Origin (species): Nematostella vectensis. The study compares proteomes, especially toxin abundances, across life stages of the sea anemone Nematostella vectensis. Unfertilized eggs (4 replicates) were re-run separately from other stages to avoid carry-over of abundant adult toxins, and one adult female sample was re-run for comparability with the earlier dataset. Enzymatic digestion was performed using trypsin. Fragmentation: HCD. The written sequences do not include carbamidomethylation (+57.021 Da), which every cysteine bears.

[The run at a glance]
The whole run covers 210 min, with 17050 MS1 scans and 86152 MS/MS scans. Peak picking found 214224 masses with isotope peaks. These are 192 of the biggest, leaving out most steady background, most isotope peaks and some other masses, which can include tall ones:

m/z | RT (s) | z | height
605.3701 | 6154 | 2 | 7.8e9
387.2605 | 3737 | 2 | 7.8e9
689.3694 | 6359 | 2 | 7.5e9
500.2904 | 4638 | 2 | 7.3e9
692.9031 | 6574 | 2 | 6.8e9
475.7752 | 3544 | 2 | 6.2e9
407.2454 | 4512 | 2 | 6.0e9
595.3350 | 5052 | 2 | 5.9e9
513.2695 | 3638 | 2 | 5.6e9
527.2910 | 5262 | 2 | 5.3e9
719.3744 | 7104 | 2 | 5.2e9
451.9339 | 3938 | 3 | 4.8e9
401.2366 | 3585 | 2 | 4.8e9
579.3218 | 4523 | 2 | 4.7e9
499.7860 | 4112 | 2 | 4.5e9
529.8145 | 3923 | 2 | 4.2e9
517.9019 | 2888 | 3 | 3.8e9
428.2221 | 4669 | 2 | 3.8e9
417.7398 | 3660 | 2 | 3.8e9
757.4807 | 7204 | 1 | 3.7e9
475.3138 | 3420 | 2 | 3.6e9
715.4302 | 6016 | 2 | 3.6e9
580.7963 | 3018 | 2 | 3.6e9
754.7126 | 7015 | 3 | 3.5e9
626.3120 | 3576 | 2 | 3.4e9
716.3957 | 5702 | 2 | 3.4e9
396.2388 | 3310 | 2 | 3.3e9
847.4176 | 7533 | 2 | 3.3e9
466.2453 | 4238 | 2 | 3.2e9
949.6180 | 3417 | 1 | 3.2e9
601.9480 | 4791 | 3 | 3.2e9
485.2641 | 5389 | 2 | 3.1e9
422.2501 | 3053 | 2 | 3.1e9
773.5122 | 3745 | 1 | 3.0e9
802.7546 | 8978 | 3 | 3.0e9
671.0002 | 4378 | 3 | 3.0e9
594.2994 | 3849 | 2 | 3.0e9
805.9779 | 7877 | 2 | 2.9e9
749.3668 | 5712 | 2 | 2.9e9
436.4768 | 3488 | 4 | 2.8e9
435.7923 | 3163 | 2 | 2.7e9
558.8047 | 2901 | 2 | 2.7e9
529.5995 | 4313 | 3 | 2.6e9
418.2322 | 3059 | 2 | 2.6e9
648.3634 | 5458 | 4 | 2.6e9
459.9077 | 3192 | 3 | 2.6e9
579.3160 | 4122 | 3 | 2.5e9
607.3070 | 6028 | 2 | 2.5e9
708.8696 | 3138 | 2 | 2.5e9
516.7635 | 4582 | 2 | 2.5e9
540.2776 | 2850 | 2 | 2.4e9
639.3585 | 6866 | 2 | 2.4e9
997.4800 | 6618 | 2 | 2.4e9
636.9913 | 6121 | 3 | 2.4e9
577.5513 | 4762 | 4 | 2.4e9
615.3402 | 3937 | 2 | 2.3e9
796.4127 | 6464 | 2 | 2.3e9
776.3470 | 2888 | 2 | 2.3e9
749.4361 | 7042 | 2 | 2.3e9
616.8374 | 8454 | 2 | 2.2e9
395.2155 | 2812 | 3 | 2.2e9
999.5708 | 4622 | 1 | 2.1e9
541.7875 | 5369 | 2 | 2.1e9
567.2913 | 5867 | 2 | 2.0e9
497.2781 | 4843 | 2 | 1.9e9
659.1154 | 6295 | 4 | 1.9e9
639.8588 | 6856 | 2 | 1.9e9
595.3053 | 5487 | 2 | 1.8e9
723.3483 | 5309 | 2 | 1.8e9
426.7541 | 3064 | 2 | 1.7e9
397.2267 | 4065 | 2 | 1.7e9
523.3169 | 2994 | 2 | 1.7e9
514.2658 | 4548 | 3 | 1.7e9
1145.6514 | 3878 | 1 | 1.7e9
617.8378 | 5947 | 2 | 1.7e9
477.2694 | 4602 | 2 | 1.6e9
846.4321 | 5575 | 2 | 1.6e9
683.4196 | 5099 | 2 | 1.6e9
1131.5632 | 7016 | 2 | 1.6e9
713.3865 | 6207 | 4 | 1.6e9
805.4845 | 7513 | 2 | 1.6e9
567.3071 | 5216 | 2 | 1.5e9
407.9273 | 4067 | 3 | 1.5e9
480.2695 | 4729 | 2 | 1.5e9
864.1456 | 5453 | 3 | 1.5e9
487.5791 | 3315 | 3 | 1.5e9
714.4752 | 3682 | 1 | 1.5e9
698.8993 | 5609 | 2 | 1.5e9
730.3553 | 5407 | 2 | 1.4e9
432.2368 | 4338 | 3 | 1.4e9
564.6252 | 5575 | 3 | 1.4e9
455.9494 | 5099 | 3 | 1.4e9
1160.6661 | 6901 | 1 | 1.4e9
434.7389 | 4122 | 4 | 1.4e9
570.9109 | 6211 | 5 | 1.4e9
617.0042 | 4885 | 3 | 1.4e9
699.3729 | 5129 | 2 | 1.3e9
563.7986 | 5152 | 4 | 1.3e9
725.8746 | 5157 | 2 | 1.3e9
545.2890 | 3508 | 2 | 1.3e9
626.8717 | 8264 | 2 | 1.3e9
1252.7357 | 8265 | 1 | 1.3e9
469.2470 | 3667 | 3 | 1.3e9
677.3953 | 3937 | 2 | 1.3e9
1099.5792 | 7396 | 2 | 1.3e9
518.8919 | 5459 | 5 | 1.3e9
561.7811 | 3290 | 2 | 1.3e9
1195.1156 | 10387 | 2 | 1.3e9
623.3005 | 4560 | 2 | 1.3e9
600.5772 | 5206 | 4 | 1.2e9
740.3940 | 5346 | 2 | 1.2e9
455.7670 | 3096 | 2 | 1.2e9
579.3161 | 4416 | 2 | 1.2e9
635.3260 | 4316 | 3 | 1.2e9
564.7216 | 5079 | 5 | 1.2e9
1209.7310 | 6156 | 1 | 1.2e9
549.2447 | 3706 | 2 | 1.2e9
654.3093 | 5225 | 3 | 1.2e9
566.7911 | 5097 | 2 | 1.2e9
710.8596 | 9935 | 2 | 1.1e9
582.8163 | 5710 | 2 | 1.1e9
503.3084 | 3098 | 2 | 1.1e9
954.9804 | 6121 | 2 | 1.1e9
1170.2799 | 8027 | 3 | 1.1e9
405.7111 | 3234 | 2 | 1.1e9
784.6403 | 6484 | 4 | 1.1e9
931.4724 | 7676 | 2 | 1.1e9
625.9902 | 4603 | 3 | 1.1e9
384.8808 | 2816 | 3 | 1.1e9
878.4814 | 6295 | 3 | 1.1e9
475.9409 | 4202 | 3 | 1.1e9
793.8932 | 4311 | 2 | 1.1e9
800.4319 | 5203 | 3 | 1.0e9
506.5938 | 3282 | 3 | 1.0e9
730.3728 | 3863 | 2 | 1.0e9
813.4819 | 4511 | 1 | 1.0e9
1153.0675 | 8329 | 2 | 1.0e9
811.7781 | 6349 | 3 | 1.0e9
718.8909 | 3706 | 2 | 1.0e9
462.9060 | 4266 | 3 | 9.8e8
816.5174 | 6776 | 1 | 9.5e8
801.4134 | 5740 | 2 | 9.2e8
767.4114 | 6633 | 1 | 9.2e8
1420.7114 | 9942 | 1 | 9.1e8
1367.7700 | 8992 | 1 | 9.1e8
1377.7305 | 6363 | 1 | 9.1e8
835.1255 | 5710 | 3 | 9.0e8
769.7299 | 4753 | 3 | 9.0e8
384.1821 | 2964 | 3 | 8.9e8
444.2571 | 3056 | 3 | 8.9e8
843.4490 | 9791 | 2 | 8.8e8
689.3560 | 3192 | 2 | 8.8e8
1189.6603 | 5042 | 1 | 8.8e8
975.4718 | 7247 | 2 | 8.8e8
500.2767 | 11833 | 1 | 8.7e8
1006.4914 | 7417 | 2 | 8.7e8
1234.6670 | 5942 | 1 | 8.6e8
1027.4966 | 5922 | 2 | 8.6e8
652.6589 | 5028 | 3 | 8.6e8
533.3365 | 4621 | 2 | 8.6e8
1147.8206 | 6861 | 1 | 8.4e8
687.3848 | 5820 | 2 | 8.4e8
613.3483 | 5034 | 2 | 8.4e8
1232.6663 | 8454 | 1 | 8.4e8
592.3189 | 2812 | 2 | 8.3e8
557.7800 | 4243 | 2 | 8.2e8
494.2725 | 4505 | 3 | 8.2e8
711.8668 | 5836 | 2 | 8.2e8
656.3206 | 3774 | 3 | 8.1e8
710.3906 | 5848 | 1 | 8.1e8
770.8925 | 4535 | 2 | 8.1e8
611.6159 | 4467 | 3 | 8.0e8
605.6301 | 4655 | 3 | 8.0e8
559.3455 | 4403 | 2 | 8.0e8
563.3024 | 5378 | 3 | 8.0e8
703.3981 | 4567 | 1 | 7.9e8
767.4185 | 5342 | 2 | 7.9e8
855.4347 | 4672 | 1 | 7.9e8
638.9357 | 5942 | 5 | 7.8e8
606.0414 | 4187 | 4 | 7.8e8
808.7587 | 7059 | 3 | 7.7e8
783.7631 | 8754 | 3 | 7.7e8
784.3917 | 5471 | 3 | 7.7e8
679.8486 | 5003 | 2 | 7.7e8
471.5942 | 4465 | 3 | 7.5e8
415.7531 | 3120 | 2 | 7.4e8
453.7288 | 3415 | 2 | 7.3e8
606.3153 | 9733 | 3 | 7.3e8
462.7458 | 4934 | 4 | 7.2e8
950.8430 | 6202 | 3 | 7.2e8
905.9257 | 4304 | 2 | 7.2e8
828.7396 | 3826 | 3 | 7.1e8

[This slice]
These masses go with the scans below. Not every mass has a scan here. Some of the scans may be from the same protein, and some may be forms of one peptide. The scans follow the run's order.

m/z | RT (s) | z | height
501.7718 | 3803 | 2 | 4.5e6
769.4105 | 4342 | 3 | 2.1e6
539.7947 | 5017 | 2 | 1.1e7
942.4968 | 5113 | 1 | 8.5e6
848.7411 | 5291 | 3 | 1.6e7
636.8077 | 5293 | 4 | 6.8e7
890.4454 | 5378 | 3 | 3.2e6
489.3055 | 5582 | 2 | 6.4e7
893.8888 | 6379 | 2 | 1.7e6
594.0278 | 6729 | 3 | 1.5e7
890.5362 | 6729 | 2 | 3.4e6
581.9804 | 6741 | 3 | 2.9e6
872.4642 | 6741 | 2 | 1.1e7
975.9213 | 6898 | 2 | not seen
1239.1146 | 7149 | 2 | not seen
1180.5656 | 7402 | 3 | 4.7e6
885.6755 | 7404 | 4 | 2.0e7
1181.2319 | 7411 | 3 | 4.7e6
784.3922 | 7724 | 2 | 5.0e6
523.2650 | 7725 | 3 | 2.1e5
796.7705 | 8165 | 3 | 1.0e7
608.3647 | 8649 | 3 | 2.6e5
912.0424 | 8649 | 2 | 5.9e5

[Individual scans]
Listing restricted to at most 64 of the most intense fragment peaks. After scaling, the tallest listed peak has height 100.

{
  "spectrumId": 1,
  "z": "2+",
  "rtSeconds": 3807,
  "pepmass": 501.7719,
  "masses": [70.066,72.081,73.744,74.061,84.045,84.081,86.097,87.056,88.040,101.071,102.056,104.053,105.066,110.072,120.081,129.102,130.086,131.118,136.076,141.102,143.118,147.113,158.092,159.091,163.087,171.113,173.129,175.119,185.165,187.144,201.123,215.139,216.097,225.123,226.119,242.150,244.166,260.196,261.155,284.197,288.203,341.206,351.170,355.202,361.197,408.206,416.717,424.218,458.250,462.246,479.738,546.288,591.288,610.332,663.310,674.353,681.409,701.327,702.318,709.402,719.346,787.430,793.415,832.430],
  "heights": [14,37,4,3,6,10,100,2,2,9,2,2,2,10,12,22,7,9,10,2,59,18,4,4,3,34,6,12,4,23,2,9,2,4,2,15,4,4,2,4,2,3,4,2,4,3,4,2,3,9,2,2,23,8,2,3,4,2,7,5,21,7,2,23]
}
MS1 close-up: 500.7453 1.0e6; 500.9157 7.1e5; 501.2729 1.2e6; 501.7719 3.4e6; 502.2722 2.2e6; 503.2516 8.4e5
Potential peptides:
1. AVLQETWR [0.99]
Protein: Arsenite methyltransferase (NEMVEDRAFT_v1g98842, A7RZM6)
Peak assignments: 86.097: imm(L/I) | 143.118: a2+ | 72.081: imm(V) | 171.113: b2+ | 591.288: y4+ | 832.430: y6+ | 719.346: y5+ | 242.150: int LQ | 175.119: y1+ | 462.246: y3+ | 101.071: imm(Q) | 702.318: y5-NH3+ | 84.045: imm(E-H2O) | 416.717: y6++ | 158.092: y1-NH3+ | 351.170: y5-H2O++ | 159.091: imm(W) | 361.197: y2+ | 284.197: b3+ | 74.061: imm(T) | 408.206: y6-NH3++ | 102.056: imm(E)

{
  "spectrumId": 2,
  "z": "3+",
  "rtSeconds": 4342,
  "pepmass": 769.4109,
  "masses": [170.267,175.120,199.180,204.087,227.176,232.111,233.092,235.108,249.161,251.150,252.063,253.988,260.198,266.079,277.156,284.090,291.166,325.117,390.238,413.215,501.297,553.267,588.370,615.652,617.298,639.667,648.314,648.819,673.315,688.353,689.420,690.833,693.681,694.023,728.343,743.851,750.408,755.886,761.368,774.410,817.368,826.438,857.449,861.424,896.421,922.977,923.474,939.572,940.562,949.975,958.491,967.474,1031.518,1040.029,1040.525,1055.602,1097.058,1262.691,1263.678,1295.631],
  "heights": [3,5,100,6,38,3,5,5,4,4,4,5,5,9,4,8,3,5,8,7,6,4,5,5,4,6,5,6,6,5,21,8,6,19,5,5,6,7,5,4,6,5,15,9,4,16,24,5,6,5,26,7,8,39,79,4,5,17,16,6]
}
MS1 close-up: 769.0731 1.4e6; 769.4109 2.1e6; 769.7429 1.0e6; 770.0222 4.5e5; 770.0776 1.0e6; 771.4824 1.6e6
Potential peptides:
1. LIYAMNTHVHADHITGTGLLK as its M+1 isotope [0.90]
Protein: Persulfide dioxygenase ETHE1, mitochondrial (NEMVEDRAFT_v1g184895, A7S2J6)
Peak assignments: 199.180: a2+ | 1040.525: y19++ isotope | 1040.029: y19++ | 227.176: b2+ | 958.491: y18++ | 923.474: y17++ isotope | 689.420: y7+ | 1262.691: y12+ | 922.977: y17++ | 857.449: y16++ | 1031.518: y19-NH3++ | 390.238: b3+ | 588.370: y6+ | 235.108: int YA | 743.851: b13-NH3++ | 939.572: y9+ | 260.198: y2+ | 949.975: y18-NH3++ | 688.353: b6-H2O+ | 249.161: int IY-CO | 251.150: int HI | 277.156: int IY

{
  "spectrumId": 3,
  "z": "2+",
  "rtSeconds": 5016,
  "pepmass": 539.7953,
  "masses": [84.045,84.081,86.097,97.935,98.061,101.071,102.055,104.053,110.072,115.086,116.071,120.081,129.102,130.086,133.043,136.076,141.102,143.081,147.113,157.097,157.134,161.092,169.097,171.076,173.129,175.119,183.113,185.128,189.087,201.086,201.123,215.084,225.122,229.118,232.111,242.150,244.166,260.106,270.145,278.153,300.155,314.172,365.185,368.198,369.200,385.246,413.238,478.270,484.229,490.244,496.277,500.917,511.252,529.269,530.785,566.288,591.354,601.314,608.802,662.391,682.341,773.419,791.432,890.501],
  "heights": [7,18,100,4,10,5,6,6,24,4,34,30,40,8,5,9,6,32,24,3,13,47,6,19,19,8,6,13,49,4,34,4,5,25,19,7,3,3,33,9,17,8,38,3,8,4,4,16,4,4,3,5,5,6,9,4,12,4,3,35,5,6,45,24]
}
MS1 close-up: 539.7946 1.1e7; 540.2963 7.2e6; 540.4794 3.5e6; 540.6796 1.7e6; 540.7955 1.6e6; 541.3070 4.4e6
Potential peptides:
1. STVEALISMK [0.99]
Protein: Uncharacterized protein (NEMVEDRAFT_v1g112267, A7SBH3)
Peak assignments: 86.097: imm(L/I) | 189.087: b2+ | 161.092: a2+ | 791.432: y7+ | 129.102: y1-H2O+ | 365.185: y3+ | 662.391: y6+ | 201.123: int TV | 270.145: b3-H2O+ | 229.118: int VE | 890.501: y8+ | 147.113: y1+ | 173.129: int TV-CO | 171.076: b2-H2O+ | 84.081: imm(K-NH3) | 300.155: int VEA | 478.270: y4+ | 157.134: int AL-CO | 185.128: int AL | 591.354: y5+ | 278.153: y2+ | 530.785: precursor-H2O++ | 130.086: y1-NH3+ | 314.172: int EAL | 84.045: imm(E-H2O) | 102.055: imm(E) | 183.113: int TV-H2O | 773.419: y7-H2O+ | 104.053: imm(M) | 201.086: int EA | 413.238: int VEAL | 601.314: b6+ | 385.246: int ALIS | 496.277: y9++

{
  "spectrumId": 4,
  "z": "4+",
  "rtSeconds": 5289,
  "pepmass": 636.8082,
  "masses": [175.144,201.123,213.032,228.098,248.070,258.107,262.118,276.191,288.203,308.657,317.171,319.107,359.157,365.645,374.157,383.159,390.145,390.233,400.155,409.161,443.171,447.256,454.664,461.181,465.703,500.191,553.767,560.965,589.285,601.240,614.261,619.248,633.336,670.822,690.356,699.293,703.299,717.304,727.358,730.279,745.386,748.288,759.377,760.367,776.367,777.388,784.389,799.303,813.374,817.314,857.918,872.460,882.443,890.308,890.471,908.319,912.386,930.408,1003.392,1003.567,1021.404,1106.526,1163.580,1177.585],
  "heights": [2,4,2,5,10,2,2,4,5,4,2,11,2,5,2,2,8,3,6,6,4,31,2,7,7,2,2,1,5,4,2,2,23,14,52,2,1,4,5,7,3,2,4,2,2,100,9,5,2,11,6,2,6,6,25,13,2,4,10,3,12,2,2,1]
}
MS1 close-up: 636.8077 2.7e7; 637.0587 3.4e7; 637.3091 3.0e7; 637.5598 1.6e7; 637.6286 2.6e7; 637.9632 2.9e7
Potential peptides:
1. QETTEQLFNIYASHHNDVEIR [0.90]
Protein: Vitellogenin domain-containing protein (NEMVEDRAFT_v1g84136, A7RK90)
Peak assignments: 670.822: y11++ | 784.389: y13++ | 882.443: y7+ | 857.918: y14++ | 727.358: y12++ | 288.203: y2+ | 589.285: y10++ | 717.304: b6+ | 443.171: b4-NH3+ | 745.386: y6+ | 699.293: b6-H2O+ | 359.157: b3+ | 553.767: y9++ | 813.374: b7-NH3+ | 1106.526: y9+ | 258.107: b2+ | 1177.585: y10+

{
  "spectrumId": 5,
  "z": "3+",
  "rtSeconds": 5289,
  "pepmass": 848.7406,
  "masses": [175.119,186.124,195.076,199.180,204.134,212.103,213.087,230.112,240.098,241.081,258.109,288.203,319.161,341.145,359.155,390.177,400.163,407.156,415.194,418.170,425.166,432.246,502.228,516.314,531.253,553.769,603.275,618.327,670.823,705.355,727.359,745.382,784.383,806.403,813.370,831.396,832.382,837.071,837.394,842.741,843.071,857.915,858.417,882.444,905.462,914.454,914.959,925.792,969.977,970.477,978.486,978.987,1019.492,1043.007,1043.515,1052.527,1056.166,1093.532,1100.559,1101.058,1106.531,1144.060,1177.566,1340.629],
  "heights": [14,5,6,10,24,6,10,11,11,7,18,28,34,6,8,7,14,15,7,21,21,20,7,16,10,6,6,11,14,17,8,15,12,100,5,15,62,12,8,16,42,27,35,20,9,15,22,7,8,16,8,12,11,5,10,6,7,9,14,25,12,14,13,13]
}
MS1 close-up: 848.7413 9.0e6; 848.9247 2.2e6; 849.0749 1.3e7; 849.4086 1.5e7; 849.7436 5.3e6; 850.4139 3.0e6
Same neutral mass as scan 4, at another charge and at about the same time. Recurring here: scan 4's y7+, y9+, y9++, y10+, y11++, y12++, y13++ and y14++.
Potential peptides:
1. QETTEQLFNIYASHHNDVEIR [0.99]
Protein: Vitellogenin domain-containing protein (NEMVEDRAFT_v1g84136, A7RK90)
Peak assignments: 843.071: precursor-NH3+++ | 858.417: y14++ isotope | 288.203: y2+ | 857.915: y14++ | 914.959: y15++ isotope | 882.444: y7+ | 258.109: b2+ | 842.741: precursor-H2O+++ | 970.477: y16-NH3++ isotope | 516.314: y4+ | 745.382: y6+ | 914.454: y15++ | 1144.060: y19++ | 175.119: y1+ | 670.823: y11++ | 1340.629: y11+ | 1177.566: y10+ | 1106.531: y9+ | 784.383: y13++ | 978.987: y16++ isotope | 240.098: b2-H2O+ | 1019.492: y8+ | 230.112: a2+ | 1043.515: y17++ isotope | 1093.532: y18++ | 905.462: y15-H2O++ | 969.977: y16-NH3++ | 978.486: y16++ | 727.359: y12++ | 359.155: b3+ | 241.081: b2-NH3+ | 553.769: y9++ | 341.145: b3-H2O+ | 1043.007: y17++

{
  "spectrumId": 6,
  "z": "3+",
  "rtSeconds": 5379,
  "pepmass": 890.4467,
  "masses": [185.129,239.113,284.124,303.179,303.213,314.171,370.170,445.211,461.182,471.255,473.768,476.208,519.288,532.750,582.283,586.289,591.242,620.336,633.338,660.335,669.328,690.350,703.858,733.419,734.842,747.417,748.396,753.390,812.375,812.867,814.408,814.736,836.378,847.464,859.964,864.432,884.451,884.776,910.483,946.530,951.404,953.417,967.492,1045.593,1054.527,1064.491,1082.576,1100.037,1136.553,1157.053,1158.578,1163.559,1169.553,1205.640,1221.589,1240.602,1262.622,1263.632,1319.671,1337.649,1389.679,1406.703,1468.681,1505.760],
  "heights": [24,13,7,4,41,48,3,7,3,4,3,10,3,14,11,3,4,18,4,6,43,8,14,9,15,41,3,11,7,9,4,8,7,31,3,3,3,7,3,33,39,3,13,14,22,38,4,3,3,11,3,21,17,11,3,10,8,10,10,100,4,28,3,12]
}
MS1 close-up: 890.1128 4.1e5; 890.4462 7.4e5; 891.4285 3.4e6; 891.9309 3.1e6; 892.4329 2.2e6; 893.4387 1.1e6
Potential peptides:
1. AGVKDDSYDIVVSNCVVNLTTDKR as its M+1 isotope [0.99]
Protein: Arsenite methyltransferase (NEMVEDRAFT_v1g98842, A7RZM6)
Peak assignments: 303.213: y2+ | 951.404: b9+ | 1064.491: b10+ | 946.530: y8+ | 847.464: y7+ | 1406.703: y12+ | 1163.559: b11+ | 620.336: y5+ | 1045.593: y9+ | 703.858: y12++ | 532.750: b10++ | 1505.760: y13+ | 753.390: y13++ | 582.283: b11++ | 1157.053: y20++ | 1205.640: y10+ | 1263.632: b12+ isotope | 1319.671: y11+ | 476.208: b9++ | 733.419: y6+ | 1262.622: b12+ | 814.736: y21+++ isotope | 812.375: b15++ | 836.378: b8+ | 660.335: y11++ | 814.408: y21+++ | 1389.679: y12-NH3+ | 471.255: b5+ | 586.289: b6+ | 473.768: y8++ | 461.182: int VSNC | 519.288: y4+

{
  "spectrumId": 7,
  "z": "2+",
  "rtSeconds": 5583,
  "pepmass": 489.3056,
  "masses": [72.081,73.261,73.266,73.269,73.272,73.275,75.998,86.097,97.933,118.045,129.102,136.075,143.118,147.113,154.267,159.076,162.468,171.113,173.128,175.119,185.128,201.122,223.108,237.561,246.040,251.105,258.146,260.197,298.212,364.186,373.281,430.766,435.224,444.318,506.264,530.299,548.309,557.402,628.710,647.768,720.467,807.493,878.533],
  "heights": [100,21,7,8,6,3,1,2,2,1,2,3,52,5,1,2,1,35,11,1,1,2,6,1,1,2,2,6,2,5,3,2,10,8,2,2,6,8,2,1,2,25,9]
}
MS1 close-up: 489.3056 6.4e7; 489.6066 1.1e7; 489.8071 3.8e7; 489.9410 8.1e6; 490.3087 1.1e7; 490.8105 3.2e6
Potential peptides:
1. VASYLALLK [0.99]
Protein: Vitellogenin domain-containing protein (NEMVEDRAFT_v1g84136, A7RK90)
Peak assignments: 72.081: imm(V) | 143.118: a2+ | 171.113: b2+ | 807.493: y7+ | 435.224: int ASYL | 878.533: y8+ | 557.402: y5+ | 444.318: y4+ | 223.108: int SY-CO | 260.197: y2+ | 147.113: y1+ | 364.186: int SYL | 373.281: y3+ | 136.075: imm(Y) | 159.076: int AS | 720.467: y6+ | 129.102: y1-H2O+ | 251.105: int SY | 258.146: b3+ | 86.097: imm(L/I) | 430.766: y8-H2O++ | 298.212: int LAL | 185.128: int LA

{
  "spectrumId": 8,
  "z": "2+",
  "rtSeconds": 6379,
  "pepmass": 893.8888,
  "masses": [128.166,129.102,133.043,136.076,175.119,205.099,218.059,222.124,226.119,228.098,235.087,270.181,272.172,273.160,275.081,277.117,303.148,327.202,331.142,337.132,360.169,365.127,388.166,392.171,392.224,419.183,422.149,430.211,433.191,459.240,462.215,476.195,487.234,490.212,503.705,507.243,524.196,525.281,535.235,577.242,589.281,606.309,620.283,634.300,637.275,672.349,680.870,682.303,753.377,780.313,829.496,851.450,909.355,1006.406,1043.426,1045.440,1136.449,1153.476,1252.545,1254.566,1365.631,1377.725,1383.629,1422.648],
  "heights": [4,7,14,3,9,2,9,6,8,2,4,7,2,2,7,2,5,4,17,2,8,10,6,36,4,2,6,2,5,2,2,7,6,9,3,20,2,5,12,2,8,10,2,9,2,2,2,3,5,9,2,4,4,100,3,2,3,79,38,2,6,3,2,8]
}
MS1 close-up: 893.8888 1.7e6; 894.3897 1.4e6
Potential peptides:
1. FGCGLVFPECLDGCR [0.99]
Protein: Arsenite methyltransferase (NEMVEDRAFT_v1g98842, A7RZM6)
Peak assignments: 1006.406: y8+ | 1153.476: y9+ | 1252.545: y10+ | 392.171: y3+ | 331.142: int CGL | 133.043: imm(C(cam)) | 535.235: b5+ | 365.127: b3+ | 606.309: a6+ | 218.059: int GC | 175.119: y1+ | 780.313: y6+ | 634.300: b6+ | 1422.648: y12+ | 275.081: int GCG | 270.181: int GLV | 388.166: int GCGL | 1365.631: y11+ | 422.149: b4+ | 909.355: y7+ | 503.705: y8++ | 1136.449: y9-NH3+ | 430.211: int CGLV | 577.242: y9++ | 337.132: a3+ | 620.283: y5+ | 205.099: b2+

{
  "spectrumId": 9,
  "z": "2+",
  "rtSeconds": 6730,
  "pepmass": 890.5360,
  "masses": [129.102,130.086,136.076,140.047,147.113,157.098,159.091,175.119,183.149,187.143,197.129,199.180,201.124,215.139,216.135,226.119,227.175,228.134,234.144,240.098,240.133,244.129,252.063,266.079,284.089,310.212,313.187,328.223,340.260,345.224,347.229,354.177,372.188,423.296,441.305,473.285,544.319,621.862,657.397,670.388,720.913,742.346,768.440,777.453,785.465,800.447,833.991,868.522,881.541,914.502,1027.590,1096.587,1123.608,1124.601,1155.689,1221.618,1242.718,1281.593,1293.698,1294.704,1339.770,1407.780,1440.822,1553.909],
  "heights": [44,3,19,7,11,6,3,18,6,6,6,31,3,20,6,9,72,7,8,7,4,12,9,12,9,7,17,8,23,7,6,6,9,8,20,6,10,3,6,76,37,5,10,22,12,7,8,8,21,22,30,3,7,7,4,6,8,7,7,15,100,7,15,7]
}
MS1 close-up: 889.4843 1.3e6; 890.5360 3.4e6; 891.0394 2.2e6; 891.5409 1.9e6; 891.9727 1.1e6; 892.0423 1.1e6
Potential peptides:
1. LLLTPSKLEQLAQGLR [0.99]
Protein: Uncharacterized protein (NEMVEDRAFT_v1g112267, A7SBH3)
Peak assignments: 1339.770: y12+ | 670.388: y12++ | 227.175: b2+ | 720.913: y13++ | 199.180: a2+ | 1027.590: y9+ | 340.260: b3+ | 914.502: y8+ | 777.453: y14++ | 881.541: precursor-H2O++ | 215.139: int LT | 441.305: b4+ | 175.119: y1+ | 313.187: int PSK | 1440.822: y13+ | 785.465: y7+ | 544.319: y5+ | 768.440: y7-NH3+ | 1242.718: y11+ | 423.296: b4-H2O+ | 833.991: y15++ | 328.223: int LLT | 1553.909: y14+ | 310.212: int LLT-H2O | 345.224: y3+ | 657.397: y6+ | 216.135: int SK | 473.285: y4+ | 197.129: int LT-H2O | 187.143: int LT-CO | 1155.689: y10+ | 621.862: y11++

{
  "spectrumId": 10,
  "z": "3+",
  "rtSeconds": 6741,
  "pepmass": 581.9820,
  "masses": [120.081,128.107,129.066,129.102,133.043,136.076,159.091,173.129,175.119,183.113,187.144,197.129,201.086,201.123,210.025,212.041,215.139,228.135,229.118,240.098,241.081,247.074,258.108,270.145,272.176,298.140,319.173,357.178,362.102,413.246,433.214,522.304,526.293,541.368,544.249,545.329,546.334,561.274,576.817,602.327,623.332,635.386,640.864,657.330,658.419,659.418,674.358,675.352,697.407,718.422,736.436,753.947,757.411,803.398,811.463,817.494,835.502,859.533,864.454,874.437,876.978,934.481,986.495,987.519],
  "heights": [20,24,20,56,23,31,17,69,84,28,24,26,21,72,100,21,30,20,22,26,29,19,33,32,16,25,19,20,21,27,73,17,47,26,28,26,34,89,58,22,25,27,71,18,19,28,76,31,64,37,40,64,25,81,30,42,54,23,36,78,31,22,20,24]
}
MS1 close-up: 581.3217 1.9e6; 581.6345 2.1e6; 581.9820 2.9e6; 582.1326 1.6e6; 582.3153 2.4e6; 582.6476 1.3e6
Potential peptides:
1. LSSIVEQLAELQNSGR [0.99]
Protein: Uncharacterized protein (NEMVEDRAFT_v1g112267, A7SBH3)
Peak assignments: 561.274: y5+ | 175.119: y1+ | 803.398: y7+ | 874.437: y8+ | 674.358: y6+ | 433.214: y4+ | 201.123: b2+ | 173.129: a2+ | 270.145: b3-H2O+ | 183.113: b2-H2O+ | 544.249: y5-NH3+ | 757.411: b7+ | 987.519: y9+ | 357.178: int VEQ | 319.173: y3+ | 657.330: y6-NH3+

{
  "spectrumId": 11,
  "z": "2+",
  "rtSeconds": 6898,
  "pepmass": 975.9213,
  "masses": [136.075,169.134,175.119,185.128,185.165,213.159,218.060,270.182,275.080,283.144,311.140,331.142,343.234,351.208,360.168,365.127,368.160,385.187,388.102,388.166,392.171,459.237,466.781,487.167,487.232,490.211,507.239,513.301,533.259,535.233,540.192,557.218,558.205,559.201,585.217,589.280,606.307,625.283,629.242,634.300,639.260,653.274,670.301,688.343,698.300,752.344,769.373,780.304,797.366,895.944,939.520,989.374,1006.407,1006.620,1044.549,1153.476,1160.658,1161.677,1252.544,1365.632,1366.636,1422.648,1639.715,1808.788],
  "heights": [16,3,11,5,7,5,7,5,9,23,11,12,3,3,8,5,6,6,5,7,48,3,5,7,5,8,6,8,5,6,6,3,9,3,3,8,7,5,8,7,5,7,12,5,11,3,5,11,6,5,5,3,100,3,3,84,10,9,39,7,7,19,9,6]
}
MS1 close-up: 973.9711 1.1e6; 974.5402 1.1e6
Potential peptides:
1. YFGCGLVFPECLDGCR as its M+1 isotope [0.99]
Protein: Arsenite methyltransferase (NEMVEDRAFT_v1g98842, A7RZM6)
Peak assignments: 1006.407: y8+ | 1153.476: y9+ | 392.171: y3+ | 1252.544: y10+ | 283.144: a2+ | 1422.648: y12+ | 136.075: imm(Y) | 331.142: int CGL | 670.301: a6+ | 311.140: b2+ | 175.119: y1+ | 698.300: b6+ | 780.304: y6+ | 275.080: int GCG | 1639.715: y14+ | 185.165: int LV-CO | 388.166: int GCGL | 218.060: int GC | 1366.636: y11+ isotope | 1365.632: y11+ | 368.160: b3+ | 797.366: b7+ | 769.373: a7+ | 213.159: int LV | 365.127: int FGC | 270.182: int GLV | 585.217: b5+ | 557.218: a5+ | 989.374: y8-NH3+

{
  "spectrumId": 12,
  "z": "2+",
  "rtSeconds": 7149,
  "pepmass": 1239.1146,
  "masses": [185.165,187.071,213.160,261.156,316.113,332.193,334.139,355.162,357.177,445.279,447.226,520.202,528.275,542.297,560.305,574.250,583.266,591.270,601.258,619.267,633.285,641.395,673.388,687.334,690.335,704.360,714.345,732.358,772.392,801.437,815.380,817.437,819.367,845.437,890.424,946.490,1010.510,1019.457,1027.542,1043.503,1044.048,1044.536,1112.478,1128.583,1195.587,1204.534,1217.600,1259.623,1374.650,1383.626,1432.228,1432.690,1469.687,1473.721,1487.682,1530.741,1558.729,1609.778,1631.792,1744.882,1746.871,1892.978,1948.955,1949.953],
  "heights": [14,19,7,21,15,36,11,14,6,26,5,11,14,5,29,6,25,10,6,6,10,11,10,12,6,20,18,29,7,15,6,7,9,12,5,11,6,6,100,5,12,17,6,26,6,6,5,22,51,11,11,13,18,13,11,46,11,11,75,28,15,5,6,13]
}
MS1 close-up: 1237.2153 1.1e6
Potential peptides:
1. LVGEEGFITGVDMTPEQLDIANK as its M+1 isotope [0.99]
Protein: Arsenite methyltransferase (NEMVEDRAFT_v1g98842, A7RZM6)
Peak assignments: 1027.542: y9+ | 1631.792: y15+ | 1374.650: y12+ | 1530.741: y14+ | 332.193: y3+ | 560.305: y5+ | 732.358: b7+ | 1744.882: y16+ | 445.279: y4+ | 1128.583: y10+ | 1259.623: y11+ | 261.156: y2+ | 704.360: a7+ | 187.071: int GE | 714.345: b7-H2O+ | 801.437: y7+ | 316.113: int GEE | 355.162: int PEQ | 528.275: b5+ | 185.165: a2+ | 1473.721: y13+ | 1949.953: y18+ isotope | 845.437: b8+ | 946.490: b9+ | 334.139: int EGF | 673.388: y6+ | 213.160: b2+ | 1948.955: y18+ | 1010.510: y9-NH3+ | 357.177: int QLD | 1217.600: b12+ | 542.297: y5-H2O+ | 447.226: int EGFI

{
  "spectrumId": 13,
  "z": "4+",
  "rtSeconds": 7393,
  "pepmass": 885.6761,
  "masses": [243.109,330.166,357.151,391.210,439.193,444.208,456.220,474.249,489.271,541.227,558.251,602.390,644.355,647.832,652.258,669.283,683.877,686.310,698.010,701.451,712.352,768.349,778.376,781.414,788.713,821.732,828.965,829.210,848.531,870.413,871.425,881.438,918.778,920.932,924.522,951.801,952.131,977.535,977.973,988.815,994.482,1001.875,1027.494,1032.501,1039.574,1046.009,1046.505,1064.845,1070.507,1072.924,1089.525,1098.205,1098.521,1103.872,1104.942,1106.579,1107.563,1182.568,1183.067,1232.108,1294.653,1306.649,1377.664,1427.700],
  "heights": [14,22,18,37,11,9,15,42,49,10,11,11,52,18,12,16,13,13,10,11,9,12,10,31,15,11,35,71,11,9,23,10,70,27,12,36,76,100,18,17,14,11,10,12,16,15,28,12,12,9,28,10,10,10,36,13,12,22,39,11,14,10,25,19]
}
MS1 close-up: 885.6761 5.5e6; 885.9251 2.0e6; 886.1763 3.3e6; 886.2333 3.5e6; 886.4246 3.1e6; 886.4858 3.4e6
Potential peptides:
1. TEVNNQVGSFVWSHLTNAMESTEPVHGLPMAR as its M+1 isotope [0.99]
Protein: Vitellogenin domain-containing protein (NEMVEDRAFT_v1g84136, A7RK90)
Peak assignments: 977.535: y9+ | 952.131: y26+++ isotope | 918.778: y25+++ | 644.355: y6+ | 489.271: y9++ | 474.249: y4+ | 1183.067: y21++ isotope | 391.210: y7++ | 951.801: y26+++ | 781.414: y7+ | 1089.525: y20++ | 1046.505: y19++ isotope | 920.932: y17++ | 1377.664: y25++ | 330.166: b3+ | 1182.568: y21++ | 647.832: y12++ | 357.151: int NNQ | 669.283: b6-NH3+ | 1046.009: y19++ | 788.713: y21+++ | 456.220: int VNNQ | 1294.653: y12+ | 994.482: y27+++ | 243.109: int NQ | 686.310: b6+ | 1106.579: y10+ | 1070.507: y29+++ | 1032.501: y28+++ | 768.349: b7-NH3+ | 558.251: b5+ | 821.732: y22+++ | 1232.108: y22++ | 1098.521: b30+++ | 541.227: b5-NH3+ | 870.413: y16++ | 444.208: b4+ | 712.352: y13++

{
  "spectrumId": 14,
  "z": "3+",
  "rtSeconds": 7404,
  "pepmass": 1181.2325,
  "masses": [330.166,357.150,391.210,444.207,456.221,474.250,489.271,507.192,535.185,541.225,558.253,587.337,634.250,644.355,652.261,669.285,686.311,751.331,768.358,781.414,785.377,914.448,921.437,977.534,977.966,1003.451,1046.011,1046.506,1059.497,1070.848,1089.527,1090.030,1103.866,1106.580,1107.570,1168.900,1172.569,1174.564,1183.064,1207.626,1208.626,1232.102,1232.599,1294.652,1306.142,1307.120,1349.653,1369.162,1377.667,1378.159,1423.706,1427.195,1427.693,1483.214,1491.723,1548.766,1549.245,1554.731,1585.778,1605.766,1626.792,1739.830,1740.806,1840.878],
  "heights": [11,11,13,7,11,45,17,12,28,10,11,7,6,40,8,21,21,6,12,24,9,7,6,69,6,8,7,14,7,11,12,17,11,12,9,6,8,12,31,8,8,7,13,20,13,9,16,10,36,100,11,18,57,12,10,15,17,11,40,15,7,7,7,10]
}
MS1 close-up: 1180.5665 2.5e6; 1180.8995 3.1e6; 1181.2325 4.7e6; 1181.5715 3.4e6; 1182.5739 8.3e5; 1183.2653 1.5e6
Potential peptides:
1. TEVNNQVGSFVWSHLTN(+0.98)AMESTEPVHGLPMAR as its M+2 isotope [0.90]
Protein: Vitellogenin domain-containing protein (NEMVEDRAFT_v1g84136, A7RK90)
Peak assignments: 1378.159: y25++ | 977.534: y9+ | 1427.693: y26++ | 474.250: y4+ | 644.355: y6+ | 1183.064: y21++ | 781.414: y7+ | 686.311: b6+ | 669.285: b6-NH3+ | 1294.652: y12+ | 1090.030: y20++ | 489.271: y9++ | 1349.653: y24++ | 1605.766: y29++ | 1548.766: y28++ | 1046.506: y19++ | 1232.599: y22++ | 391.210: y7++ | 1306.142: y23++ | 1483.214: y27-NH3++ | 768.358: b7-NH3+ | 1174.564: precursor-H2O+++ | 1106.580: y10+ | 1423.706: y13+ | 357.150: int NNQ | 330.166: b3+ | 558.253: b5+ | 456.221: int VNNQ | 1103.866: y30+++ | 1070.848: y29+++ | 1554.731: y14+ | 1491.723: y27++ | 541.225: b5-NH3+ | 1369.162: y25-H2O++ | 785.377: b7+ | 1208.626: y11+ isotope | 1207.626: y11+ | 587.337: y5+ | 1740.806: y16+ | 444.207: b4+ | 921.437: y17++ | 977.966: y18++

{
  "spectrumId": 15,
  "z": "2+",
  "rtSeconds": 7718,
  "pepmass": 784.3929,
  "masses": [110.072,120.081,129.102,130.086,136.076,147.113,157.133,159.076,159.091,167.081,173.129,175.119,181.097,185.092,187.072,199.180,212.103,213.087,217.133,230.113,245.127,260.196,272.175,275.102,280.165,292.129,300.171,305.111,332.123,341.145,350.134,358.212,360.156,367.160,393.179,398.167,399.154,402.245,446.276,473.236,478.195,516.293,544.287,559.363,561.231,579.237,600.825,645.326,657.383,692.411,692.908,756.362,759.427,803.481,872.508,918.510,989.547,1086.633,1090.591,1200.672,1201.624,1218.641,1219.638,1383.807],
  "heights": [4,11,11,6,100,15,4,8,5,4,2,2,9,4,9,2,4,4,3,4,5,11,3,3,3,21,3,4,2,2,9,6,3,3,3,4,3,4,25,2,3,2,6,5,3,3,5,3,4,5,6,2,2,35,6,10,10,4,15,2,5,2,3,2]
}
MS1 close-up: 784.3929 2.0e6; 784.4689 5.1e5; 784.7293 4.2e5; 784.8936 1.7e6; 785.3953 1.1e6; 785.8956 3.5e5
Potential peptides:
1. DAYQTADPFIWLK [0.99]
Protein: Arsenite methyltransferase (NEMVEDRAFT_v1g98842, A7RZM6)
Peak assignments: 136.076: imm(Y) | 803.481: y6+ | 446.276: y3+ | 292.129: int YQ | 1090.591: y9+ | 147.113: y1+ | 260.196: y2+ | 129.102: y1-H2O+ | 120.081: imm(F) | 918.510: y7+ | 989.547: y8+ | 187.072: b2+ | 350.134: b3+ | 159.076: a2+ | 358.212: int PFI | 130.086: y1-NH3+ | 1201.624: y10-NH3+ | 159.091: imm(W) | 600.825: y10-H2O++ | 559.363: y4+ | 245.127: int PF | 213.087: int DP | 185.092: int DP-CO | 212.103: int QT-H2O | 402.245: y6++ | 230.113: int QT | 300.171: int IW | 217.133: int PF-CO | 272.175: int IW-CO | 561.231: b5-H2O+ | 360.156: int DPF | 579.237: b5+ | 1219.638: y10+ isotope | 478.195: b4+ | 393.179: int YQT | 1218.641: y10+ | 332.123: b3-H2O+ | 473.236: int DPFI

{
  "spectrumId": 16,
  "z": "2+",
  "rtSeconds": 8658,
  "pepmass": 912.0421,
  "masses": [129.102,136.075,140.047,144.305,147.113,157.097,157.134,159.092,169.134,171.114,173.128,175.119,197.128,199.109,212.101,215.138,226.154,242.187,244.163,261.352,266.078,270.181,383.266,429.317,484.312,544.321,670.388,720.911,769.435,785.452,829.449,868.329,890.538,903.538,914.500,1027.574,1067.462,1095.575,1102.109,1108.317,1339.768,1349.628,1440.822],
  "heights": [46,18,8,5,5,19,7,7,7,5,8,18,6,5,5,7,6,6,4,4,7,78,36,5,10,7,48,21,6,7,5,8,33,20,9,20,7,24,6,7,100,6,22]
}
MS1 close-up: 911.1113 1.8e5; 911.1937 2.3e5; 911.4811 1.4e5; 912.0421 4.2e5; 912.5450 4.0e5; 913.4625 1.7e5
Compared with scan 9, this peptide measures about 43.01 Da heavier. Recurring here: scan 9's y1+, y5+, y8+, y12+, y12++, y13+ and y13++. Shifted by that mass: that scan's b2+ to 270.181, b3+ to 383.266, b4+ to 484.312.
Potential peptides:
1. (+43.01)-LLLTPSKLEQLAQGLR [0.90]
Protein: Uncharacterized protein (NEMVEDRAFT_v1g112267, A7SBH3)
Peak assignments: 1339.768: y12+ | 270.181: b2+ | 670.388: y12++ | 129.102: a1+ | 383.266: b3+ | 1440.822: y13+ | 720.911: y13++ | 157.097: b1+ | 175.119: y1+ | 484.312: b4+ | 914.500: y8+ | 215.138: int LT | 544.321: y5+ | 197.128: int LT-H2O | 242.187: a2+ | 171.114: int GL | 199.109: int TP

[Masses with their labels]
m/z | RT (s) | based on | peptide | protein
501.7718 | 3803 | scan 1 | AVLQETWR | Arsenite methyltransferase (A7RZM6)
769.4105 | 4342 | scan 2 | LIYAMNTHVHADHITGTGLLK as its M+1 isotope | Persulfide dioxygenase ETHE1, mitochondrial (A7S2J6)
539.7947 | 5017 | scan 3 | STVEALISMK | Uncharacterized protein (A7SBH3)
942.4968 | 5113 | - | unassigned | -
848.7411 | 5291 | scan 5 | QETTEQLFNIYASHHNDVEIR | Vitellogenin domain-containing protein (A7RK90)
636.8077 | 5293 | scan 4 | QETTEQLFNIYASHHNDVEIR | Vitellogenin domain-containing protein (A7RK90)
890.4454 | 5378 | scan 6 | AGVKDDSYDIVVSNCVVNLTTDKR as its M+1 isotope | Arsenite methyltransferase (A7RZM6)
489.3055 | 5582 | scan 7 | VASYLALLK | Vitellogenin domain-containing protein (A7RK90)
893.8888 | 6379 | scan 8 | FGCGLVFPECLDGCR | Arsenite methyltransferase (A7RZM6)
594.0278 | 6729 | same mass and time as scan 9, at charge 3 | LLLTPSKLEQLAQGLR | Uncharacterized protein (A7SBH3)
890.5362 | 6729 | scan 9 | LLLTPSKLEQLAQGLR | Uncharacterized protein (A7SBH3)
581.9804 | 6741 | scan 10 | LSSIVEQLAELQNSGR | Uncharacterized protein (A7SBH3)
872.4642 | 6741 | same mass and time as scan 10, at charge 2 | LSSIVEQLAELQNSGR | Uncharacterized protein (A7SBH3)
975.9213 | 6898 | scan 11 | YFGCGLVFPECLDGCR as its M+1 isotope | Arsenite methyltransferase (A7RZM6)
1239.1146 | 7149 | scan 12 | LVGEEGFITGVDMTPEQLDIANK as its M+1 isotope | Arsenite methyltransferase (A7RZM6)
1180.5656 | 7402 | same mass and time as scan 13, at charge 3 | TEVNNQVGSFVWSHLTNAMESTEPVHGLPMAR as its M+1 isotope | Vitellogenin domain-containing protein (A7RK90)
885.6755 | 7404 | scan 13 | TEVNNQVGSFVWSHLTNAMESTEPVHGLPMAR as its M+1 isotope | Vitellogenin domain-containing protein (A7RK90)
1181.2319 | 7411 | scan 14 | TEVNNQVGSFVWSHLTN(+0.98)AMESTEPVHGLPMAR as its M+2 isotope | Vitellogenin domain-containing protein (A7RK90)
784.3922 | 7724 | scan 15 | DAYQTADPFIWLK | Arsenite methyltransferase (A7RZM6)
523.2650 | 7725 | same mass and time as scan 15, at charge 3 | DAYQTADPFIWLK | Arsenite methyltransferase (A7RZM6)
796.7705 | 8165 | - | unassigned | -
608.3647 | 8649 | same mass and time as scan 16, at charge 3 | (+43.01)-LLLTPSKLEQLAQGLR | Uncharacterized protein (A7SBH3)
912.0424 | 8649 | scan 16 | (+43.01)-LLLTPSKLEQLAQGLR | Uncharacterized protein (A7SBH3)

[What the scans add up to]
- Scans 1, 6, 8, 11, 12 and 15: 6 peptides of Arsenite methyltransferase (NEMVEDRAFT_v1g98842, A7RZM6). These scans cover residues 55-70, 88-110, 139-170 and 332-344 of its 367 residues.
- Scans 3, 9, 10 and 16: 3 peptides of Uncharacterized protein (NEMVEDRAFT_v1g112267, A7SBH3). These scans cover residues 56-71, 165-174 and 384-399 of its 757 residues.
- Scans 4, 5, 7, 13 and 14: 3 peptides of Vitellogenin domain-containing protein (NEMVEDRAFT_v1g84136, A7RK90). These scans cover residues 28-57 and 73-104 of its 168 residues.